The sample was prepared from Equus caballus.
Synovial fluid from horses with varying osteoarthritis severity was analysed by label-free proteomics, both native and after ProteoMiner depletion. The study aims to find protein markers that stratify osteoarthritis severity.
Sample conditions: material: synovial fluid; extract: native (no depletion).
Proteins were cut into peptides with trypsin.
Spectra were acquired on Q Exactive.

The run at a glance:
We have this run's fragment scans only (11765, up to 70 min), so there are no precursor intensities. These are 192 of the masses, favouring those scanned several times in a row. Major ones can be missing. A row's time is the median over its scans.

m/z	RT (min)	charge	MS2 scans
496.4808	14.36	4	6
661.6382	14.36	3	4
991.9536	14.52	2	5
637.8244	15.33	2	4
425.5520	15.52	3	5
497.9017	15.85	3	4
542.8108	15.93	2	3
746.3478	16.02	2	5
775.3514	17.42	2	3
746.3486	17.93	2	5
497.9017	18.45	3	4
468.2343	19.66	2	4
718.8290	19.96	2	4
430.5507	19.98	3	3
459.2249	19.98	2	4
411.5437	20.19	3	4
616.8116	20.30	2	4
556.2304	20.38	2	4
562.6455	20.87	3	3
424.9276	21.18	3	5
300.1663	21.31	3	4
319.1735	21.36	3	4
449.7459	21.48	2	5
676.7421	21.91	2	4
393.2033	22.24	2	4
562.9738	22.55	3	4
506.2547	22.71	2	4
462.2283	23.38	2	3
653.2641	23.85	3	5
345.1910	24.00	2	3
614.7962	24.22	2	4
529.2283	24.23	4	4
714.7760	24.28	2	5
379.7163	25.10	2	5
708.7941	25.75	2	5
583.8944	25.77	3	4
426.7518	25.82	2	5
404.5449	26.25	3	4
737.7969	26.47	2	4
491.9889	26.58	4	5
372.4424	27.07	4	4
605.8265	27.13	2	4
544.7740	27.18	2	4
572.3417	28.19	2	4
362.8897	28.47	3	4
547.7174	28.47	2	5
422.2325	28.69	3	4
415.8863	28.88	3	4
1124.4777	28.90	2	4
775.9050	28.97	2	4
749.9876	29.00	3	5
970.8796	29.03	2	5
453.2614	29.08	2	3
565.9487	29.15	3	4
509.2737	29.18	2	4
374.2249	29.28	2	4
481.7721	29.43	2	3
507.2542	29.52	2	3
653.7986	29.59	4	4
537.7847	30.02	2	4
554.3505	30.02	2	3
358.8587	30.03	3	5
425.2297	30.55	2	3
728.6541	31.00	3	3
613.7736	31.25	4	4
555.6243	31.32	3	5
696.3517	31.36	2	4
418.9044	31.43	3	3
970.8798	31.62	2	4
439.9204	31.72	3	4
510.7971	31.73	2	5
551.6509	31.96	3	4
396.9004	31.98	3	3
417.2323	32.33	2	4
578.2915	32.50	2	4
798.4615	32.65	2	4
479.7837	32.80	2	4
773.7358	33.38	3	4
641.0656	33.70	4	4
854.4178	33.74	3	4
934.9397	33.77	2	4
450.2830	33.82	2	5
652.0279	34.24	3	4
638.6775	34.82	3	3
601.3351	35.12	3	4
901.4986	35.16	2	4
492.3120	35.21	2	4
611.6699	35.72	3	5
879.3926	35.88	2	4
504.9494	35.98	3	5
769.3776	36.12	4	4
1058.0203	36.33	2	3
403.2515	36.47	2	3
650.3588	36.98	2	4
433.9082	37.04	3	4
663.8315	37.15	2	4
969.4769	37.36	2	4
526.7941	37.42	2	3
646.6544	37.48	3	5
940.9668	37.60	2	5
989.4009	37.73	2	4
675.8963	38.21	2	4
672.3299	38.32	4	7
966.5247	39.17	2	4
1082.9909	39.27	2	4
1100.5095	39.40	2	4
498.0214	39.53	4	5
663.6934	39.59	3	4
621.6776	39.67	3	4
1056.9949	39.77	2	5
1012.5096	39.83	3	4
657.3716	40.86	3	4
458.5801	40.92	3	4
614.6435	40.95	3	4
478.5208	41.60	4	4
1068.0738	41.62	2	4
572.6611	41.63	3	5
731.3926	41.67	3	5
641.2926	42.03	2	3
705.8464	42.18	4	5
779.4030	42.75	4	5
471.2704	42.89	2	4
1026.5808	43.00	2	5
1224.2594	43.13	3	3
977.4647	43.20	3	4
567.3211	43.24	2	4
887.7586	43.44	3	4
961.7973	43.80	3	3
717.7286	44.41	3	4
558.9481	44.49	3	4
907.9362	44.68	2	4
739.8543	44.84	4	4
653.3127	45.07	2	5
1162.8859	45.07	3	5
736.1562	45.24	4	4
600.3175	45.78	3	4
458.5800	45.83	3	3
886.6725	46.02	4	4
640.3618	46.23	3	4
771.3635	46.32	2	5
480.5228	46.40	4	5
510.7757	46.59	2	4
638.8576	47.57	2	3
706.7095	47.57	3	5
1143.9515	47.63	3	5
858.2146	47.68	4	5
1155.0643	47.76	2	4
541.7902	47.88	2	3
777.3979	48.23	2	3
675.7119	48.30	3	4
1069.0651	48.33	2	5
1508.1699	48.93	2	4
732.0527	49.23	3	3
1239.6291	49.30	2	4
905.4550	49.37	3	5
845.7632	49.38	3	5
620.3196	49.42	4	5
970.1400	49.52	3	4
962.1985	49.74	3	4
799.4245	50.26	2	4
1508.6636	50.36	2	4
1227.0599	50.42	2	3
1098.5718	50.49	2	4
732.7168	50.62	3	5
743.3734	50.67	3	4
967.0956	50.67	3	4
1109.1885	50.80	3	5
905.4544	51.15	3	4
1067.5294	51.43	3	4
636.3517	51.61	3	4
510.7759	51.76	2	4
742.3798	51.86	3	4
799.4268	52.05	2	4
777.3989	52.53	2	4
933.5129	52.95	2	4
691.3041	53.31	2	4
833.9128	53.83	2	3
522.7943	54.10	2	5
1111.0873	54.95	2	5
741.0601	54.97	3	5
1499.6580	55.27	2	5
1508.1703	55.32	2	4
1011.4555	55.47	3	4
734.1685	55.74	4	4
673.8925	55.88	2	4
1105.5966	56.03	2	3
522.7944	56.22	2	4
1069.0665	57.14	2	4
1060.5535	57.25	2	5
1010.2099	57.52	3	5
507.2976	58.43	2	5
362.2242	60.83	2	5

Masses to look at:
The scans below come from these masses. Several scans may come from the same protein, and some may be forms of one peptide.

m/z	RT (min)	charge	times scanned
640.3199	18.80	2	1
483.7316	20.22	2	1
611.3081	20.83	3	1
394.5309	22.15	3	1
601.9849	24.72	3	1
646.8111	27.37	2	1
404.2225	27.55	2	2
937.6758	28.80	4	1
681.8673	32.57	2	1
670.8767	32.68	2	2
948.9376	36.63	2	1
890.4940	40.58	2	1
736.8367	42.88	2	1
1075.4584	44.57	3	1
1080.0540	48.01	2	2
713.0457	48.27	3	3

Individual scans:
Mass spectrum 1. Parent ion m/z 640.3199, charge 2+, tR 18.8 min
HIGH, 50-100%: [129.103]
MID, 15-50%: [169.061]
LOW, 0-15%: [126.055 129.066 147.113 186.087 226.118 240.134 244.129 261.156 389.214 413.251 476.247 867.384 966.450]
Candidate peptides:
  GQKVDEFSGANK (confident)
Protein: Thioredoxin (TXN, O97508)
Assignments:
* 129.066 = int(GA)
* 129.103 = y1-H2O+
* 147.113 = y1+
* 169.061 = b2-NH3+
* 186.087 = b2+
* 244.129 = y2-NH3+
* 261.156 = y2+
* 389.214 = y4+
* 413.251 = b4+
* 476.247 = y5+
* 867.384 = y8+
* 966.450 = y9+

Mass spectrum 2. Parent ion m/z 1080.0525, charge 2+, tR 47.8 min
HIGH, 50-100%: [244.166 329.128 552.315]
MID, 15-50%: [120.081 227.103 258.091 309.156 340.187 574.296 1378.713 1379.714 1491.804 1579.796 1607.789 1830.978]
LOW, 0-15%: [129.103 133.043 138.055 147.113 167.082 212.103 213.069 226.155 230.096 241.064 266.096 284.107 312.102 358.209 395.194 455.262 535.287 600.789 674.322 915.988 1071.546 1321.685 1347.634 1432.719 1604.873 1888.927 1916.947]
Candidate peptides: unknown

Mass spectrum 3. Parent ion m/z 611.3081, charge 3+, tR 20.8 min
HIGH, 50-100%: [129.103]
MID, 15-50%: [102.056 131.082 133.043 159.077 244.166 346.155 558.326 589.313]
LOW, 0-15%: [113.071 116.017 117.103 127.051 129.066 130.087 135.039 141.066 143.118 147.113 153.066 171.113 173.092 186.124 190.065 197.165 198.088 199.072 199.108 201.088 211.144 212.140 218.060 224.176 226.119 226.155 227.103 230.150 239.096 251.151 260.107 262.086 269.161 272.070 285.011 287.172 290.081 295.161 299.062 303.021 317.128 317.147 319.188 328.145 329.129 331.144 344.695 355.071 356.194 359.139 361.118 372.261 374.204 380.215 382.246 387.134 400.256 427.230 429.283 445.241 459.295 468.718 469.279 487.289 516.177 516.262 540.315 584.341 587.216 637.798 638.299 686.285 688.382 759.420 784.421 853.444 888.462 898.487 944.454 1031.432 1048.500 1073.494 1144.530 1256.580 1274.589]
Candidate peptides:
  ASGTKLPEC[Carbamidomethyl]EAVC[Carbamidomethyl]GKPK (confident)
Protein: Haptoglobin (LOC100067869, F6XWM5)
Assignments:
* 102.056 = imm. E
* 129.103 = y1-H2O+
* 130.087 = y1-NH3+
* 131.082 = a2+
* 133.043 = imm. C(cam)
* 141.066 = b2-H2O+
* 147.113 = y1+
* 159.077 = b2+
* 198.088 = b3-H2O+
* 226.155 = y2-H2O+
* 244.166 = y2+
* 269.161 = int(GTK-H2O)
* 287.172 = int(GTK)
* 295.161 = y5++
* 317.128 = int(VC[Carbamidomethyl]G)
* 317.147 = b4+
* 319.188 = b7-H2O++
* 331.144 = int(AVC[Carbamidomethyl])
* 344.695 = y6++
* 346.155 = int(C[Carbamidomethyl]GK)
* 361.118 = int(C[Carbamidomethyl]EA)
* 372.261 = y3+
* 374.204 = int(SGTK)
* 380.215 = y7++
* 387.134 = int(PEC[Carbamidomethyl])
* 400.256 = int(GTKL)
* 427.230 = b5-H2O+
* 429.283 = y4+
* 445.241 = b5+
* 516.177 = int(PEC[Carbamidomethyl]E)
* 540.315 = b6-H2O+
* 558.326 = b6+
* 587.216 = int(PEC[Carbamidomethyl]EA)
* 589.313 = y5+
* 637.798 = y11++
* 638.299 = y11++ iso1
* 686.285 = int(PEC[Carbamidomethyl]EAV)
* 688.382 = y6+
* 759.420 = y7+
* 784.421 = b8+
* 888.462 = y8+
* 944.454 = b9+
* 1048.500 = y9+
* 1073.494 = b10+
* 1144.530 = b11+
* 1256.580 = y11-H2O+
* 1274.589 = y11+

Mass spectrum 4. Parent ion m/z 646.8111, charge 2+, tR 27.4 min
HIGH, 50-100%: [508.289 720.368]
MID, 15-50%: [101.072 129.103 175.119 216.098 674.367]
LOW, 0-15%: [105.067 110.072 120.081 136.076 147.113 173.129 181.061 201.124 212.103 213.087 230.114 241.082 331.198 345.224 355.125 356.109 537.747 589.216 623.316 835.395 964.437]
Candidate peptides:
  LSQEDPDYGLR (confident)
Protein: Catalase (CAT, F7D854)
Assignments:
* 101.072 = imm. Q
* 136.076 = imm. Y
* 173.129 = a2+
* 175.119 = y1+
* 201.124 = b2+
* 213.087 = int(DP)
* 216.098 = int(SQ)
* 345.224 = y3+
* 508.289 = y4+
* 537.747 = y9-H2O++
* 623.316 = y5+
* 720.368 = y6+
* 835.395 = y7+
* 964.437 = y8+

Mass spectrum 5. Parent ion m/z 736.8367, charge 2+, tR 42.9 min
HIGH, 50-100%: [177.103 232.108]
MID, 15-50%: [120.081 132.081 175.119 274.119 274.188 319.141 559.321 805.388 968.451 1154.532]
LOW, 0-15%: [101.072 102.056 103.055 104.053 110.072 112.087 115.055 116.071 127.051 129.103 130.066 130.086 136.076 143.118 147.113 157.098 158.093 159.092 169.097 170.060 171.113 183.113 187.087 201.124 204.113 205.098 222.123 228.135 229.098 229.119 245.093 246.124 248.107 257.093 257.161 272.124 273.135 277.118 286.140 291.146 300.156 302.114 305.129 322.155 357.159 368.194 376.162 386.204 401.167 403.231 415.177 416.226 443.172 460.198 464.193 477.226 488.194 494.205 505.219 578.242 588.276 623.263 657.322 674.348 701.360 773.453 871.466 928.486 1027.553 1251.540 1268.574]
Candidate peptides:
  [Carbamidomethyl]-FNWYMDGVEVR (probable)
Protein: Immunoglobulin heavy constant mu (IGHM, A0A3Q2I9S7)
Assignments:
* 102.056 = imm. E
* 104.053 = imm. M
* 112.087 = imm. R-NH3
* 120.081 = imm. F
* 129.103 = int(GV-CO)
* 136.076 = imm. Y
* 157.098 = int(GV)
* 158.093 = y1-NH3+
* 159.092 = imm. W
* 175.119 = y1+
* 177.103 = a1+
* 201.124 = int(VE-CO)
* 205.098 = b1+
* 229.119 = int(VE)
* 257.161 = y2-NH3+
* 272.124 = int(DGV)
* 274.188 = y2+
* 286.140 = int(GVE)
* 291.146 = a2+
* 302.114 = b2-NH3+
* 319.141 = b2+
* 386.204 = y3-NH3+
* 401.167 = int(DGVE)
* 403.231 = y3+
* 464.193 = int(NWY)
* 477.226 = a3+
* 488.194 = b3-NH3+
* 505.219 = b3+
* 559.321 = y5+
* 657.322 = y6-NH3+
* 674.348 = y6+
* 805.388 = y7+
* 968.451 = y8+
* 1154.532 = y9+
* 1251.540 = y10-NH3+
* 1268.574 = y10+

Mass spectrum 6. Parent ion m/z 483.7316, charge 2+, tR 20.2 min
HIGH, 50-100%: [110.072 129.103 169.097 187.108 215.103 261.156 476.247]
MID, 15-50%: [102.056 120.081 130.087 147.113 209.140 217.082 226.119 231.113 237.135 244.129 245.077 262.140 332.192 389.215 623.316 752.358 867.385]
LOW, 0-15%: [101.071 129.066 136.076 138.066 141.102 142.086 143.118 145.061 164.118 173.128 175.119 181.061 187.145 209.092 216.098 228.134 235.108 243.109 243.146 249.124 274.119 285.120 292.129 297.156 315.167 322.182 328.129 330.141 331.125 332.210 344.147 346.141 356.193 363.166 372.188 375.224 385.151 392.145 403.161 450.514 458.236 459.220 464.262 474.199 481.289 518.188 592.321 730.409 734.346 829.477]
Against scan 1, this peptide measures about 313.18 Da lighter. Shared peaks include scan 1's y1+, y2+, y4+, y5+ and y8+.
Candidate peptides:
  VDEFSGANK (confident)
Protein: Thioredoxin (TXN, O97508)
Assignments:
* 101.071 = int(GA-CO)
* 102.056 = imm. E
* 120.081 = imm. F
* 129.066 = int(GA)
* 129.103 = y1-H2O+
* 130.087 = y1-NH3+
* 145.061 = int(SG)
* 147.113 = y1+
* 187.108 = a2+
* 215.103 = b2+
* 216.098 = int(SGA)
* 217.082 = int(DE-CO)
* 235.108 = int(FS)
* 243.109 = int(GAN)
* 243.146 = y2-H2O+
* 244.129 = y2-NH3+
* 245.077 = int(DE)
* 261.156 = y2+
* 274.119 = int(FSG-H2O)
* 292.129 = int(FSG)
* 315.167 = y3-NH3+
* 330.141 = int(SGAN)
* 332.192 = y3+
* 344.147 = b3+
* 363.166 = int(FSGA)
* 372.188 = y4-NH3+
* 389.215 = y4+
* 392.145 = int(DEF)
* 458.236 = y5-H2O+
* 459.220 = y5-NH3+
* 476.247 = y5+
* 623.316 = y6+
* 734.346 = y7-H2O+
* 752.358 = y7+
* 867.385 = y8+
Probably mixed in: HVLNQIDK (2+, m/z 483.77): b2+ 237.135, y2+ 262.140, y3+ 375.224, b4+ 464.262, b5+ 592.321, y6+ 730.409, y7+ 829.477

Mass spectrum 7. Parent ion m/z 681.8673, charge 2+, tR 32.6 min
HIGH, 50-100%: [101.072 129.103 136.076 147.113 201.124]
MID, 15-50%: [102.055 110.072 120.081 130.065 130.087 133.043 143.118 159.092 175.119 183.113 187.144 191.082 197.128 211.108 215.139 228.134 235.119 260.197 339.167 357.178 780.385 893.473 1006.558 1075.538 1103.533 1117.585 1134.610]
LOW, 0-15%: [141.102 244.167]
Candidate peptides:
  EVQLIQSGPELK, carrying a sodium ion in place of a proton (+21.982 Da) at an undetermined site (probable)
Protein: Ig-like domain-containing protein (A0A3Q2H306)
Assignments:
* 101.072 = imm. Q
* 102.055 = a1+
* 129.103 = y1-H2O+
* 130.087 = y1-NH3+
* 147.113 = y1+
* 201.124 = a2+
* 211.108 = b2-H2O+
* 228.134 = int(VQ)
* 260.197 = y2+
* 339.167 = b3-H2O+
* 357.178 = b3+
* 780.385 = y7+
* 893.473 = y8+
* 1006.558 = y9+
* 1075.538 = a10+
* 1103.533 = b10+
* 1117.585 = y10-NH3+
* 1134.610 = y10+

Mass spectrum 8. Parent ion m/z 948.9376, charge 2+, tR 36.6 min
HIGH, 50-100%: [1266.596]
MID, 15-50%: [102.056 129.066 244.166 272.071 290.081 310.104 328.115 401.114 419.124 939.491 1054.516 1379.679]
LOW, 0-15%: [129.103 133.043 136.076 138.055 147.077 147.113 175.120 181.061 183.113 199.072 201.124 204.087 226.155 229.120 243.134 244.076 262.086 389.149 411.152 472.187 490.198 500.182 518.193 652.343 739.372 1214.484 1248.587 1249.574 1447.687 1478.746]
Candidate peptides:
  EC[Carbamidomethyl]EVLPDDTVSSLYNR (confident)
Protein: 10-formyltetrahydrofolate dehydrogenase (ALDH1L1, H9H007)
Assignments:
* 102.056 = a1+
* 133.043 = imm. C(cam)
* 136.076 = imm. Y
* 175.120 = y1+
* 183.113 = int(TV-H2O)
* 201.124 = int(TV)
* 229.120 = int(EV)
* 262.086 = a2+
* 272.071 = b2-H2O+
* 290.081 = b2+
* 328.115 = int(PDD)
* 389.149 = int(C[Carbamidomethyl]EV)
* 401.114 = b3-H2O+
* 419.124 = b3+
* 490.198 = a4+
* 500.182 = b4-H2O+
* 518.193 = b4+
* 652.343 = y5+
* 739.372 = y6+
* 939.491 = y8+
* 1054.516 = y9+
* 1248.587 = y11-H2O+
* 1249.574 = y11-NH3+
* 1266.596 = y11+
* 1379.679 = y12+
* 1478.746 = y13+

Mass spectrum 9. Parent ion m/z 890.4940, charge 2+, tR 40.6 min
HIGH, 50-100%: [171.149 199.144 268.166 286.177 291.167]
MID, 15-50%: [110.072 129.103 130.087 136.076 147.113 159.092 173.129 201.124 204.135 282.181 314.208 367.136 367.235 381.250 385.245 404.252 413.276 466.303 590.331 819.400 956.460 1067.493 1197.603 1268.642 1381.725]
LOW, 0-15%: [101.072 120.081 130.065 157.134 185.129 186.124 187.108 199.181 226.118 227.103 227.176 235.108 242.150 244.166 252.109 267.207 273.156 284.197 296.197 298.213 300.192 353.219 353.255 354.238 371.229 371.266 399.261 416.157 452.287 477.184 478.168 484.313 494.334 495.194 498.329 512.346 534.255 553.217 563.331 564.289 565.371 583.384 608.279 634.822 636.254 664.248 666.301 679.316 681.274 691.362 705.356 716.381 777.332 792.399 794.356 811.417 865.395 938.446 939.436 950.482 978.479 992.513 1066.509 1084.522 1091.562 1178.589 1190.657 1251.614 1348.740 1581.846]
Candidate peptides:
  VVSILAIQHNDWLSGK (likely)
Assignments:
* 101.072 = imm. Q
* 110.072 = imm. H
* 129.103 = y1-H2O+
* 130.087 = y1-NH3+
* 147.113 = y1+
* 157.134 = int(LA-CO)
* 159.092 = imm. W
* 171.149 = a2+
* 173.129 = int(SI-CO)
* 185.129 = int(LA)
* 186.124 = y2-H2O+
* 187.108 = y2-NH3+
* 199.144 = b2+
* 199.181 = int(IL-CO)
* 201.124 = int(SI)
* 204.135 = y2+
* 227.176 = int(IL)
* 242.150 = int(IQ)
* 252.109 = int(HN)
* 268.166 = b3-H2O+
* 273.156 = y3-H2O+
* 282.181 = int(VSI-H2O)
* 286.177 = b3+
* 291.167 = y3+
* 296.197 = int(SIL-H2O)
* 298.213 = int(ILA)
* 300.192 = int(VSI)
* 314.208 = int(SIL)
* 367.136 = int(HND)
* 371.266 = a4+
* 381.250 = b4-H2O+
* 385.245 = int(SILA)
* 399.261 = b4+
* 404.252 = y4+
* 413.276 = int(VSIL)
* 416.157 = int(NDW)
* 494.334 = b5-H2O+
* 495.194 = int(QHND)
* 512.346 = b5+
* 534.255 = y9-NH3++
* 553.217 = int(HNDW)
* 565.371 = b6-H2O+
* 583.384 = b6+
* 590.331 = y5+
* 634.822 = y11++
* 691.362 = y12++
* 705.356 = y6+
* 819.400 = y7+
* 938.446 = y8-H2O+
* 939.436 = y8-NH3+
* 956.460 = y8+
* 1066.509 = y9-H2O+
* 1067.493 = y9-NH3+
* 1084.522 = y9+
* 1190.657 = b11+
* 1197.603 = y10+
* 1251.614 = y11-NH3+
* 1268.642 = y11+
* 1381.725 = y12+
* 1581.846 = y14+

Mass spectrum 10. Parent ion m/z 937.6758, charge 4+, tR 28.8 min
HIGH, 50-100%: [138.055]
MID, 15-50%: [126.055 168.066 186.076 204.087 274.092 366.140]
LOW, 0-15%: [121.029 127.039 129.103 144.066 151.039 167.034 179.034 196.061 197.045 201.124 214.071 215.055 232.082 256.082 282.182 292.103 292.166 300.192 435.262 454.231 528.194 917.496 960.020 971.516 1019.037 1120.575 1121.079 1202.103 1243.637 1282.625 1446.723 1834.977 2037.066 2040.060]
Candidate peptides:
  LSVYKPLAGN[Glycan:HexNAc4Hex5NeuAc1]HSLYGSK (probable)
Protein: Beta-2-glycoprotein 1 (APOH, F6Z041)
Assignments:
* 129.103 = y1-H2O+
* 138.055 = HexNAc fragment
* 144.066 = HexNAc fragment
* 168.066 = HexNAc-2H2O
* 186.076 = HexNAc-H2O
* 201.124 = b2+
* 204.087 = HexNAc
* 274.092 = NeuAc-H2O
* 282.182 = b3-H2O+
* 292.103 = NeuAc
* 292.166 = int(YK)
* 300.192 = b3+
* 366.140 = HexHexNAc
* 454.231 = y4+
* 528.194 = Hex2HexNAc
* 917.496 = Y0++
* 1019.037 = Y1++
* 1120.575 = Y2++
* 1121.079 = Y2++ iso1
* 1243.637 = y12+
* 1282.625 = Y4++
* 2037.066 = Y1+

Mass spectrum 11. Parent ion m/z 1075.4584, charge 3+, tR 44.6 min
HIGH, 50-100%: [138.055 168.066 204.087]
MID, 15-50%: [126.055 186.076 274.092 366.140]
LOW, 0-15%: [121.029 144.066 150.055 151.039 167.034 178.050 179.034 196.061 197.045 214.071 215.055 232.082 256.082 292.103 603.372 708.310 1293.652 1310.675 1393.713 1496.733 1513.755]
Candidate peptides: no peptide assigned

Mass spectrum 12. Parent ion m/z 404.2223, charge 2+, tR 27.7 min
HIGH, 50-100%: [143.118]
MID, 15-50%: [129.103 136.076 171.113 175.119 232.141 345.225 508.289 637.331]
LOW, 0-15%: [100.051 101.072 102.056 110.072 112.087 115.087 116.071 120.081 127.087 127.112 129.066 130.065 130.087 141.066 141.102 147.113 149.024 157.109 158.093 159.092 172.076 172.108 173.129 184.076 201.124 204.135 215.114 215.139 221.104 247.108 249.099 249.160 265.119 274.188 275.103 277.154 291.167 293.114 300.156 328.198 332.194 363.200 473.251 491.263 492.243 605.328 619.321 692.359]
Candidate peptides:
  AVEYAVR (confident)
Protein: alanine transaminase (GPT2, A0A9L0SGH0)
Assignments:
* 102.056 = imm. E
* 112.087 = imm. R-NH3
* 136.076 = imm. Y
* 143.118 = a2+
* 157.109 = y1-H2O+
* 158.093 = y1-NH3+
* 171.113 = b2+
* 175.119 = y1+
* 265.119 = int(EY-CO)
* 274.188 = y2+
* 275.103 = int(EY-H2O)
* 293.114 = int(EY)
* 300.156 = b3+
* 328.198 = y3-NH3+
* 345.225 = y3+
* 491.263 = y4-NH3+
* 508.289 = y4+
* 619.321 = y5-H2O+
* 637.331 = y5+

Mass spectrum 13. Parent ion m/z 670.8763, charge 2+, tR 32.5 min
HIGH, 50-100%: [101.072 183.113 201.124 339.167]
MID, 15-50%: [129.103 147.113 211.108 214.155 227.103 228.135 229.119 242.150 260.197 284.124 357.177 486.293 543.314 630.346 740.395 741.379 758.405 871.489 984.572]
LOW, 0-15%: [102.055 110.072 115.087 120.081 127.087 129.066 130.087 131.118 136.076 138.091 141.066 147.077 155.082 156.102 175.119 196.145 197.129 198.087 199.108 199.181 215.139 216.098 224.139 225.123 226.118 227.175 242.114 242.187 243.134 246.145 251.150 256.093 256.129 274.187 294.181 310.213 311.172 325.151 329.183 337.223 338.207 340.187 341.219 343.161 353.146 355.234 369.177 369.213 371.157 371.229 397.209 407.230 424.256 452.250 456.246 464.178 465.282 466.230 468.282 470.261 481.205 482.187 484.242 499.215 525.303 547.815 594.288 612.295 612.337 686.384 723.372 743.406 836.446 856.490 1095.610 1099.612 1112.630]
Relative to scan 7, this peptide measures about 21.98 Da lighter. The peaks in common include scan 7's b3+, y1+ and y2+. Moved by the same mass: that scan's y7+ to 758.405, y8+ to 871.489, y9+ to 984.572, y10+ to 1112.630.
Candidate peptides:
  EVQLIQSGPELK (confident)
Protein: Ig-like domain-containing protein (A0A3Q2H306)
Assignments:
* 101.072 = imm. Q
* 102.055 = a1+
* 127.087 = int(GP-CO)
* 129.103 = y1-H2O+
* 130.087 = y1-NH3+
* 147.113 = y1+
* 155.082 = int(GP)
* 198.087 = int(QS-H2O)
* 199.108 = int(PE-CO)
* 199.181 = int(LI-CO)
* 201.124 = a2+
* 211.108 = b2-H2O+
* 214.155 = int(QL-CO)
* 215.139 = int(EL-CO)
* 216.098 = int(QS)
* 225.123 = int(EL-H2O)
* 227.103 = int(PE)
* 227.175 = int(LI)
* 228.135 = int(VQ)
* 229.119 = b2+
* 242.114 = int(SGP)
* 242.150 = int(QL)
* 242.187 = y2-H2O+
* 243.134 = int(EL)
* 260.197 = y2+
* 284.124 = int(GPE)
* 329.183 = a3+
* 339.167 = b3-H2O+
* 340.187 = int(PEL)
* 341.219 = int(VQL)
* 355.234 = int(QLI)
* 357.177 = b3+
* 371.157 = int(SGPE)
* 371.229 = y3-H2O+
* 397.209 = int(GPEL)
* 452.250 = b4-H2O+
* 468.282 = y4-H2O+
* 470.261 = b4+
* 486.293 = y4+
* 525.303 = y5-H2O+
* 543.314 = y5+
* 547.815 = y10-H2O++
* 612.337 = y6-H2O+
* 630.346 = y6+
* 740.395 = y7-H2O+
* 741.379 = y7-NH3+
* 758.405 = y7+
* 871.489 = y8+
* 984.572 = y9+
* 1095.610 = y10-NH3+
* 1112.630 = y10+

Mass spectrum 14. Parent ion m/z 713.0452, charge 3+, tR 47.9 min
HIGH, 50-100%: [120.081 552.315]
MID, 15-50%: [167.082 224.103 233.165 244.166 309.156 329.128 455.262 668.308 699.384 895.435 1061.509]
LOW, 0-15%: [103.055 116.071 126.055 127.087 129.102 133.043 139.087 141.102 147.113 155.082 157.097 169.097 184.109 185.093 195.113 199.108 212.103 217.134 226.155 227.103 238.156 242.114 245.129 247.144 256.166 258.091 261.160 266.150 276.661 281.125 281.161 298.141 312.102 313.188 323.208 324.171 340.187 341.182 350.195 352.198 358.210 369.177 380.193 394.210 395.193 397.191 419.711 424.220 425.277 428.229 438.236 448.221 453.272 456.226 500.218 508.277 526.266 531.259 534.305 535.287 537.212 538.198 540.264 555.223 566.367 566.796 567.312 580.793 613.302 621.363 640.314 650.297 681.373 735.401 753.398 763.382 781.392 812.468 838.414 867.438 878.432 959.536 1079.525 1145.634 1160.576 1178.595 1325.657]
Candidate peptides:
  C[Carbamidomethyl]PAPELLGGPSVFIFPPNPK (confident)
Protein: Immunoglobulin heavy constant mu (IGHM, A0A3Q2I9S7)
Assignments:
* 120.081 = imm. F
* 127.087 = int(GP-CO)
* 129.102 = y1-H2O+
* 133.043 = a1+
* 141.102 = int(PA-CO)
* 147.113 = y1+
* 155.082 = int(GP)
* 157.097 = int(PS-CO)
* 167.082 = int(PS-H2O)
* 169.097 = int(PA)
* 184.109 = int(PN-CO)
* 185.093 = int(PS)
* 195.113 = int(PP)
* 199.108 = int(PE-CO)
* 212.103 = int(PN)
* 217.134 = int(FP-CO)
* 224.103 = int(GPS-H2O)
* 226.155 = y2-H2O+
* 227.103 = int(PE)
* 233.165 = int(FI-CO)
* 242.114 = int(GPS)
* 244.166 = y2+
* 245.129 = int(FP)
* 247.144 = int(VF)
* 258.091 = b2+
* 261.160 = int(FI)
* 266.150 = int(PAP)
* 276.661 = y5++
* 298.141 = int(APE)
* 309.156 = int(PPN)
* 329.128 = b3+
* 340.187 = int(PEL)
* 341.182 = y3-NH3+
* 350.195 = y6++
* 358.210 = y3+
* 395.193 = int(PAPE)
* 438.236 = y4-NH3+
* 453.272 = int(PELL)
* 455.262 = y4+
* 456.226 = int(FPPN)
* 508.277 = int(PAPEL)
* 535.287 = y5-NH3+
* 537.212 = b5-H2O+
* 552.315 = y5+
* 555.223 = b5+
* 567.312 = int(PELLGG)
* 621.363 = int(PAPELL)
* 640.314 = a6+
* 650.297 = b6-H2O+
* 668.308 = b6+
* 699.384 = y6+
* 753.398 = a7+
* 763.382 = b7-H2O+
* 781.392 = b7+
* 812.468 = y7+
* 838.414 = b8+
* 867.438 = a9+
* 895.435 = b9+
* 959.536 = y8+
* 1061.509 = b11-H2O+
* 1079.525 = b11+
* 1145.634 = y10+
* 1160.576 = b12-H2O+
* 1178.595 = b12+
* 1325.657 = b13+

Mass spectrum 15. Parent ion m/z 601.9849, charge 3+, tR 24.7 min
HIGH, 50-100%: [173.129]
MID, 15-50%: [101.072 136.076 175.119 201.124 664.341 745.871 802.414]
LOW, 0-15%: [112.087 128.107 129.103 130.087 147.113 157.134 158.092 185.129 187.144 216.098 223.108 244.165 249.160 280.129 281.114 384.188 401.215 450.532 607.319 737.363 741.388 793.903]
Candidate peptides:
  LSLKAC[Carbamidomethyl]QVYIQH[Carbamidomethyl]MR (unlikely)
  LSLKAC[Carbamidomethyl]QVYIQHM[Carbamidomethyl]R (unlikely)
Protein: FLII actin remodeling protein (FLII, A0A9L0QYJ1), if the peptide is right
Assignments (top candidate):
* 101.072 = imm. Q
* 112.087 = imm. R-NH3
* 136.076 = imm. Y
* 158.092 = y1-NH3+
* 173.129 = a2+
* 175.119 = y1+
* 201.124 = b2+
* 401.215 = b7++
* 737.363 = y11-NH3++
* 741.388 = y5+
* 745.871 = y11++
* 793.903 = y12-NH3++
* 802.414 = y12++

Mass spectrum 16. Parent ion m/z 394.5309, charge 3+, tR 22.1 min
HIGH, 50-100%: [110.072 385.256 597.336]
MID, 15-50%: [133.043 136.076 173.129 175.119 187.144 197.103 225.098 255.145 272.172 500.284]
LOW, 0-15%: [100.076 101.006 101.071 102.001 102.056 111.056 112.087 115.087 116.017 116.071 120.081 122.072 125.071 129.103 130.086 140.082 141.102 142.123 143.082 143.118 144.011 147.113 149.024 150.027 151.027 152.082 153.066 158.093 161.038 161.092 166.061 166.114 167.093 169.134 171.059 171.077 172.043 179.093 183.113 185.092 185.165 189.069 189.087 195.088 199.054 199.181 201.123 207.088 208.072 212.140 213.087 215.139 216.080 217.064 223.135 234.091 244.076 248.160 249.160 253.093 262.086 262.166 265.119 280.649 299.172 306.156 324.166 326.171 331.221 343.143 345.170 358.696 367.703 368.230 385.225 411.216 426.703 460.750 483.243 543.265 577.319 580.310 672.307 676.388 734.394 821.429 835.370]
Candidate peptides:
  C[Carbamidomethyl]TVSHPDLPR (confident)
Protein: Immunoglobulin heavy constant epsilon (IGHE, A0A9L0S2W4)
Assignments:
* 110.072 = imm. H
* 112.087 = imm. R-NH3
* 133.043 = a1+
* 158.093 = y1-NH3+
* 173.129 = int(TV-CO)
* 175.119 = y1+
* 183.113 = int(TV-H2O)
* 185.092 = int(PD-CO)
* 197.103 = int(SH-CO)
* 201.123 = int(TV)
* 207.088 = int(SH-H2O)
* 213.087 = int(PD)
* 225.098 = int(SH)
* 234.091 = a2+
* 244.076 = b2-H2O+
* 255.145 = y2-NH3+
* 262.086 = b2+
* 272.172 = y2+
* 299.172 = y5++
* 306.156 = int(VSH-H2O)
* 324.166 = int(VSH)
* 326.171 = int(PDL)
* 343.143 = b3-H2O+
* 358.696 = y6-H2O++
* 367.703 = y6++
* 368.230 = y3-NH3+
* 385.256 = y3+
* 411.216 = y7++
* 460.750 = y8++
* 500.284 = y4+
* 580.310 = y5-NH3+
* 597.336 = y5+
* 734.394 = y6+
* 821.429 = y7+

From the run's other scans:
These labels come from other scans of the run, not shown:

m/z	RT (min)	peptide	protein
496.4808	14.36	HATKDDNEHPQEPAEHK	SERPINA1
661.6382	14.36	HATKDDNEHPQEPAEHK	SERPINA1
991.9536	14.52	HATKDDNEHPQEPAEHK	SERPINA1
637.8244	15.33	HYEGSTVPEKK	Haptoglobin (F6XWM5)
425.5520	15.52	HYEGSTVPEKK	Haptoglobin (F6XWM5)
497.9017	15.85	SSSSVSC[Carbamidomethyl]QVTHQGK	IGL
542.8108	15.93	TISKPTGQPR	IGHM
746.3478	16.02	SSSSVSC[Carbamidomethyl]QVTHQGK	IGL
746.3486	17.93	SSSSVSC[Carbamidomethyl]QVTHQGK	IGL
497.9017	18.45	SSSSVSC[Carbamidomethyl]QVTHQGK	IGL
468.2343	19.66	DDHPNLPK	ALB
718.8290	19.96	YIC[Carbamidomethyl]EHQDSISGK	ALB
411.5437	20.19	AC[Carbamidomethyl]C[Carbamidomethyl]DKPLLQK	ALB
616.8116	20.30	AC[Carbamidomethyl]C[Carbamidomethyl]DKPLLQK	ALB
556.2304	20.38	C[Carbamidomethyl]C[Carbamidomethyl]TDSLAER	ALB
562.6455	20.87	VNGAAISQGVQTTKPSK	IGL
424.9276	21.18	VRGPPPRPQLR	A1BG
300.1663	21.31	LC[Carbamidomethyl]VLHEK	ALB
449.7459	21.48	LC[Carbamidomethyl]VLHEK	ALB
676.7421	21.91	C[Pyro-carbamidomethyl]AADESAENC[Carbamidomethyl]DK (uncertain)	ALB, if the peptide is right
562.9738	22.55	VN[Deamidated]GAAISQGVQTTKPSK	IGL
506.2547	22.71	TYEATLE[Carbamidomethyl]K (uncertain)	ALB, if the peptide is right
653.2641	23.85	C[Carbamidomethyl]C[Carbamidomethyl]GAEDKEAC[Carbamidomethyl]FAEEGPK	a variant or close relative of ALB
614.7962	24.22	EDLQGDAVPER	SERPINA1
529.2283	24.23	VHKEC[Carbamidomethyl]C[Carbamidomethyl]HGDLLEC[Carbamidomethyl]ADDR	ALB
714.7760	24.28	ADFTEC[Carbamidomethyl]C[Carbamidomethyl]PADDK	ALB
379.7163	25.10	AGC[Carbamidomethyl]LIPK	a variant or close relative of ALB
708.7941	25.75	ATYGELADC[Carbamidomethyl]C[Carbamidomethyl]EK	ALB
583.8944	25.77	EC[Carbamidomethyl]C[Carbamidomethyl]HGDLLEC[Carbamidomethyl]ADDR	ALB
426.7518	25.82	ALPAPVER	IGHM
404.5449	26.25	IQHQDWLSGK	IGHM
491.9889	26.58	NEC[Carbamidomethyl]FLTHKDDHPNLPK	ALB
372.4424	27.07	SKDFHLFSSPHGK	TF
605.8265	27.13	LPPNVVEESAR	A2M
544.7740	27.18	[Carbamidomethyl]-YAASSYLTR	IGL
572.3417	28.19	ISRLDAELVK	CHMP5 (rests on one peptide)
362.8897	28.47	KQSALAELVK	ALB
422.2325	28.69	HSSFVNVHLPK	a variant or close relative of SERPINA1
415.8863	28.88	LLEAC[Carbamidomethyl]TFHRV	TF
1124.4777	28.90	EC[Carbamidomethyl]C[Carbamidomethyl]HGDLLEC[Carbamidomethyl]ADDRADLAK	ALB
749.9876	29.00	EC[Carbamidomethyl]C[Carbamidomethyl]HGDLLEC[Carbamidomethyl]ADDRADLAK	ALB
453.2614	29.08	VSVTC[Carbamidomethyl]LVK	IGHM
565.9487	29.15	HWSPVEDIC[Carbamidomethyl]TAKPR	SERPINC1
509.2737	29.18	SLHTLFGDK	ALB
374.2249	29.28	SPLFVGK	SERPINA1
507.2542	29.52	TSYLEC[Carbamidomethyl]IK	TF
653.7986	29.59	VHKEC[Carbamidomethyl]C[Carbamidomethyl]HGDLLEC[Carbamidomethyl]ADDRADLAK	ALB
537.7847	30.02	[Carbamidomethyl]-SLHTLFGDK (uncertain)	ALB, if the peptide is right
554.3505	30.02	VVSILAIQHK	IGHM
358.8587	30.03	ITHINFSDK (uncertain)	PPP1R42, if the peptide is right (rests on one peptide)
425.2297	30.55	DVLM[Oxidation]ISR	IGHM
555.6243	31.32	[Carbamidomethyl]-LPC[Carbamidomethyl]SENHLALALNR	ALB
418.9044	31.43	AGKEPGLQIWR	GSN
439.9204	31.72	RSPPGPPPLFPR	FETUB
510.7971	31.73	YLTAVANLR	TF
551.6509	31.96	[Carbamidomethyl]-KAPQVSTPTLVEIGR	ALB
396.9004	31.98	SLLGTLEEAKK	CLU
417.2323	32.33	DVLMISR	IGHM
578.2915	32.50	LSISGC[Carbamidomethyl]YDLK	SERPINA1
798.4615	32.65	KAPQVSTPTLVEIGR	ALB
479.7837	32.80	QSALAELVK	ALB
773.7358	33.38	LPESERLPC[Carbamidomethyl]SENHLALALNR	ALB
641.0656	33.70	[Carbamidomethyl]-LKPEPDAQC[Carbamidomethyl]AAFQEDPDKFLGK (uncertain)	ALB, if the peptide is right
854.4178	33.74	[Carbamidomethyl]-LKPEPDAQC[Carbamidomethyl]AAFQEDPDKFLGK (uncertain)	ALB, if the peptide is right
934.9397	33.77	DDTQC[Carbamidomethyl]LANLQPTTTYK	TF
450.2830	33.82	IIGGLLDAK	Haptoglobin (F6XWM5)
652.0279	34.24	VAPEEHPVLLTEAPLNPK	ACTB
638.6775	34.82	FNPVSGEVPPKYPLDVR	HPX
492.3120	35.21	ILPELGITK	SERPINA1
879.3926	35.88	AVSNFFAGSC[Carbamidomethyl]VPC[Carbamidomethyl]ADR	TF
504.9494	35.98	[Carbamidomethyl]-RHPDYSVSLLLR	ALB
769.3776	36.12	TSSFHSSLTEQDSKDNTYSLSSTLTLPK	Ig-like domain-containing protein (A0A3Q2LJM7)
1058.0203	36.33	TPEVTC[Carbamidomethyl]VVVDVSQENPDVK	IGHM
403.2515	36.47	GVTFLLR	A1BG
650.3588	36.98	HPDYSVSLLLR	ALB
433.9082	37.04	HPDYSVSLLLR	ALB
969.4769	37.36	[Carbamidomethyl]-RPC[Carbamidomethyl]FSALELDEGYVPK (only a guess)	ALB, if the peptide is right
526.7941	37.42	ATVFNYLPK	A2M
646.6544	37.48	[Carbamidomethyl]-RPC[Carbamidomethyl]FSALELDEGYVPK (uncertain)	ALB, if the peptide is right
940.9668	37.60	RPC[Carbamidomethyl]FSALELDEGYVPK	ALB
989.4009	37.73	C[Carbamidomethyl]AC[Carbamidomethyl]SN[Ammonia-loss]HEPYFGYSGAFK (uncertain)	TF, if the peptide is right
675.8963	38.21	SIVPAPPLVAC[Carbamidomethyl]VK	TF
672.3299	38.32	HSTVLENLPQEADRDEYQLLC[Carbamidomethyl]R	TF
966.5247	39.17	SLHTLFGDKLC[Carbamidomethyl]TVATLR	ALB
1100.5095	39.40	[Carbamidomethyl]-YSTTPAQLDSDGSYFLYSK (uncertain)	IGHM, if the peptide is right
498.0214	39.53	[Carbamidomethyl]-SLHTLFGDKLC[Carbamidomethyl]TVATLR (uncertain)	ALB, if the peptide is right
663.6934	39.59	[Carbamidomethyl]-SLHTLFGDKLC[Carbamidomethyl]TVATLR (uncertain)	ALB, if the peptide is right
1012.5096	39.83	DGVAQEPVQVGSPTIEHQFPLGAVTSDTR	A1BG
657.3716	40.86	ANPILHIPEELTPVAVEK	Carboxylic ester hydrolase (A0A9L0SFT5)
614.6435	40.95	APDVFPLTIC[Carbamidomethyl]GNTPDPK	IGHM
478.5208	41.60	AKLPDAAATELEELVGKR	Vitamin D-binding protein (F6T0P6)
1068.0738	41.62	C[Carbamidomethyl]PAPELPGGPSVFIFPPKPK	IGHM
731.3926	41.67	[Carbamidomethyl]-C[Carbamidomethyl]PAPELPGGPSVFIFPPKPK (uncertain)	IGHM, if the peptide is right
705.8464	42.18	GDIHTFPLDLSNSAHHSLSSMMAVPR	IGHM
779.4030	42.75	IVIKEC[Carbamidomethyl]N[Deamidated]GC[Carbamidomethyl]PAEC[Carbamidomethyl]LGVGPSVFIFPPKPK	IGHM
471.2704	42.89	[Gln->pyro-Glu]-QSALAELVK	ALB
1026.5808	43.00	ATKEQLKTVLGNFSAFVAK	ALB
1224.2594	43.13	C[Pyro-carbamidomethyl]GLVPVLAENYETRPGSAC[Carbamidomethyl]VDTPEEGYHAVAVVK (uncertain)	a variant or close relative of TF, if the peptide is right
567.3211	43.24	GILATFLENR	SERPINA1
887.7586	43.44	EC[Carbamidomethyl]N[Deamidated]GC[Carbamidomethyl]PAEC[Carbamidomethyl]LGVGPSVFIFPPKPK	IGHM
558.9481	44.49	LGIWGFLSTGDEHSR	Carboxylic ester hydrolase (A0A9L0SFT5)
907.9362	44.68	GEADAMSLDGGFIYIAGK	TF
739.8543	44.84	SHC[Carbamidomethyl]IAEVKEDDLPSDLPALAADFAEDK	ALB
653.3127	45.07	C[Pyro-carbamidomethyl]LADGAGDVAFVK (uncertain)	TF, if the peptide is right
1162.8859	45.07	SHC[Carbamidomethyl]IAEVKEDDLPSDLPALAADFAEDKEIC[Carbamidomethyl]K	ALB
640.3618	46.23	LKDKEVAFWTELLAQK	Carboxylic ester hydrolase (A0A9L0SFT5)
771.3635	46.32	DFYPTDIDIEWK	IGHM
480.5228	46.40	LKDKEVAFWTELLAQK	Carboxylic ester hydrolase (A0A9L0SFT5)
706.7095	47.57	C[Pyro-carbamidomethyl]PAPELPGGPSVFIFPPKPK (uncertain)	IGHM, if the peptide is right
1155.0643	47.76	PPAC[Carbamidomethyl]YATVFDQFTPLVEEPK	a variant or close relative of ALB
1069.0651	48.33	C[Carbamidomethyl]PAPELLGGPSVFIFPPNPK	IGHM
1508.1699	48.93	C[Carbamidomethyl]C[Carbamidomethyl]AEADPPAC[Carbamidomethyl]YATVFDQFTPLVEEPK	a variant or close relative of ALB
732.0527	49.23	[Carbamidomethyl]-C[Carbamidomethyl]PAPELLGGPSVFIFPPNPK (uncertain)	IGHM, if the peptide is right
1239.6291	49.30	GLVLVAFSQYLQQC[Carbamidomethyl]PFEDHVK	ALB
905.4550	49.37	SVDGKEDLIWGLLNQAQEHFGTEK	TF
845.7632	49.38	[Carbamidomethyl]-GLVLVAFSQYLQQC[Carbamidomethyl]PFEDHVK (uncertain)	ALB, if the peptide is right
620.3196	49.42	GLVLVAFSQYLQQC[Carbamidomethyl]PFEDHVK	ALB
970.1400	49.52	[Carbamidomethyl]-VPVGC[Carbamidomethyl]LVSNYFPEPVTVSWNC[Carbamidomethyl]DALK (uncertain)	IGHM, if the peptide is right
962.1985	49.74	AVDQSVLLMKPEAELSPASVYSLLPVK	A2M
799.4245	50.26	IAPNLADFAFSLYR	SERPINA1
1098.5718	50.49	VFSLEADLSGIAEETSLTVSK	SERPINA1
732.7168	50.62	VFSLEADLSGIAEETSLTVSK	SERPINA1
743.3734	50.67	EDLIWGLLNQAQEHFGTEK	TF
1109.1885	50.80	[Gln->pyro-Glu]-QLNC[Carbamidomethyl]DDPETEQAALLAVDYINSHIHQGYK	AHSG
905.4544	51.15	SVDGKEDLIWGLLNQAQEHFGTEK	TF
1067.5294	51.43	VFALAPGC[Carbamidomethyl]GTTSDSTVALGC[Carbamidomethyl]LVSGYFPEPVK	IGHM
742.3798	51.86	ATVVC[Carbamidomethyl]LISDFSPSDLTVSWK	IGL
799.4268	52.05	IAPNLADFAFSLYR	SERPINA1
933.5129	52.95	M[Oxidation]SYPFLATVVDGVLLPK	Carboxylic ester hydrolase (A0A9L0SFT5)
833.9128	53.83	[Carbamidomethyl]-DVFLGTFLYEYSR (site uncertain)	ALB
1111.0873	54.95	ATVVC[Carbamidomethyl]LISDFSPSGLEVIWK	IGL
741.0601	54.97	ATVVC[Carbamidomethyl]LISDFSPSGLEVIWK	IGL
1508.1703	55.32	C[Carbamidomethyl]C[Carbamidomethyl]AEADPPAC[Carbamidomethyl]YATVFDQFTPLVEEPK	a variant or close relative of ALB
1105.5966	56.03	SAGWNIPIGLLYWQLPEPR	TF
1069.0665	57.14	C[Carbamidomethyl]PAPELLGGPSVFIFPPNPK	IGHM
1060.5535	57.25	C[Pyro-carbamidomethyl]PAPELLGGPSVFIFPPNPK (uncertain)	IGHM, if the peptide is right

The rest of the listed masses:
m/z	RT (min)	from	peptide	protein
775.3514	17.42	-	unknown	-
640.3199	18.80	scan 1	GQKVDEFSGANK	TXN
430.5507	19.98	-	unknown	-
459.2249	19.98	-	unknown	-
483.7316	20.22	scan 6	VDEFSGANK	TXN
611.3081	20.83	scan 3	ASGTKLPEC[Carbamidomethyl]EAVC[Carbamidomethyl]GKPK	Haptoglobin (F6XWM5)
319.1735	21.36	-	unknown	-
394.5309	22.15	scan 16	C[Carbamidomethyl]TVSHPDLPR	IGHE
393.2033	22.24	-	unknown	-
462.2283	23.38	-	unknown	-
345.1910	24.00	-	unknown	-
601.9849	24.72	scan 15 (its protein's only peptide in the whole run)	LSLKAC[Carbamidomethyl]QVYIQH[Carbamidomethyl]MR (only a guess)	FLII, if the peptide is right (rests on one peptide)
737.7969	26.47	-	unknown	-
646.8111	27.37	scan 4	LSQEDPDYGLR	CAT
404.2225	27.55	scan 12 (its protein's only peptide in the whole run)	AVEYAVR	GPT2 (rests on one peptide)
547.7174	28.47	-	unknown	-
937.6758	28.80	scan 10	LSVYKPLAGN[Glycan:HexNAc4Hex5NeuAc1]HSLYGSK	APOH
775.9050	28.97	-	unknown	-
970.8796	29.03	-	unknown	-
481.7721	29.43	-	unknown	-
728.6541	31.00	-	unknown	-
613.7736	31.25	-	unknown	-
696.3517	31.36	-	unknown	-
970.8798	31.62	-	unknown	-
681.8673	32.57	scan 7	EVQLIQSGPELK and a sodium ion in place of a proton (+21.982 Da), position not fixed by the fragments	Ig-like domain-containing protein (A0A3Q2H306)
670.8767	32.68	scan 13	EVQLIQSGPELK	Ig-like domain-containing protein (A0A3Q2H306)
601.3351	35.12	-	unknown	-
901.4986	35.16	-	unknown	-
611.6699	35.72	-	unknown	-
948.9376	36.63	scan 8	EC[Carbamidomethyl]EVLPDDTVSSLYNR	ALDH1L1
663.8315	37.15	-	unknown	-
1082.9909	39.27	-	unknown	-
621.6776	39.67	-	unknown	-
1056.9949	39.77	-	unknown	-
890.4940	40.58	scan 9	VVSILAIQHNDWLSGK (uncertain)	-
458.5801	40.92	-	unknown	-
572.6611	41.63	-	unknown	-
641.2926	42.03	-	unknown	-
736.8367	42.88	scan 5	[Carbamidomethyl]-FNWYMDGVEVR	IGHM
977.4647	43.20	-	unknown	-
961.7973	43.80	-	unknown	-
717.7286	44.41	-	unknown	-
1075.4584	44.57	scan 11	unknown	-
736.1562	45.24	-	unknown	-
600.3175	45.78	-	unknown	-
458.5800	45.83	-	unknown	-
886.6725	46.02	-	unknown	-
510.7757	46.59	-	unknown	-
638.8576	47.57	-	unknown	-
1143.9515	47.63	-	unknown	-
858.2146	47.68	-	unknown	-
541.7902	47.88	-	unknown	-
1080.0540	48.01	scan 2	unknown	-
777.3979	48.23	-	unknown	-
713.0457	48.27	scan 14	C[Carbamidomethyl]PAPELLGGPSVFIFPPNPK	IGHM
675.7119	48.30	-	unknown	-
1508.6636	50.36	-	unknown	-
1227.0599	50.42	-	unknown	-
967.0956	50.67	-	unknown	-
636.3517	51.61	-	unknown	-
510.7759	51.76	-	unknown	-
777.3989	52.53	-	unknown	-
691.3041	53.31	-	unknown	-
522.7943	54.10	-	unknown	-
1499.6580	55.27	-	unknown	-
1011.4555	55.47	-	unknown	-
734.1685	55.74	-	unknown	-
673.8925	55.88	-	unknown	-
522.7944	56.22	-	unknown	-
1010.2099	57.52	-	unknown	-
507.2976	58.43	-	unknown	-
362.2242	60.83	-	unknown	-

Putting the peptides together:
- Scans 1 and 6: 2 peptides of Thioredoxin (TXN, O97508). These scans cover residues 83-94 of its 105 residues.
- Scans 5 and 14: 2 peptides of Immunoglobulin heavy constant mu (IGHM, A0A3Q2I9S7). These scans cover residues 145-164 and 191-201 of its 453 residues.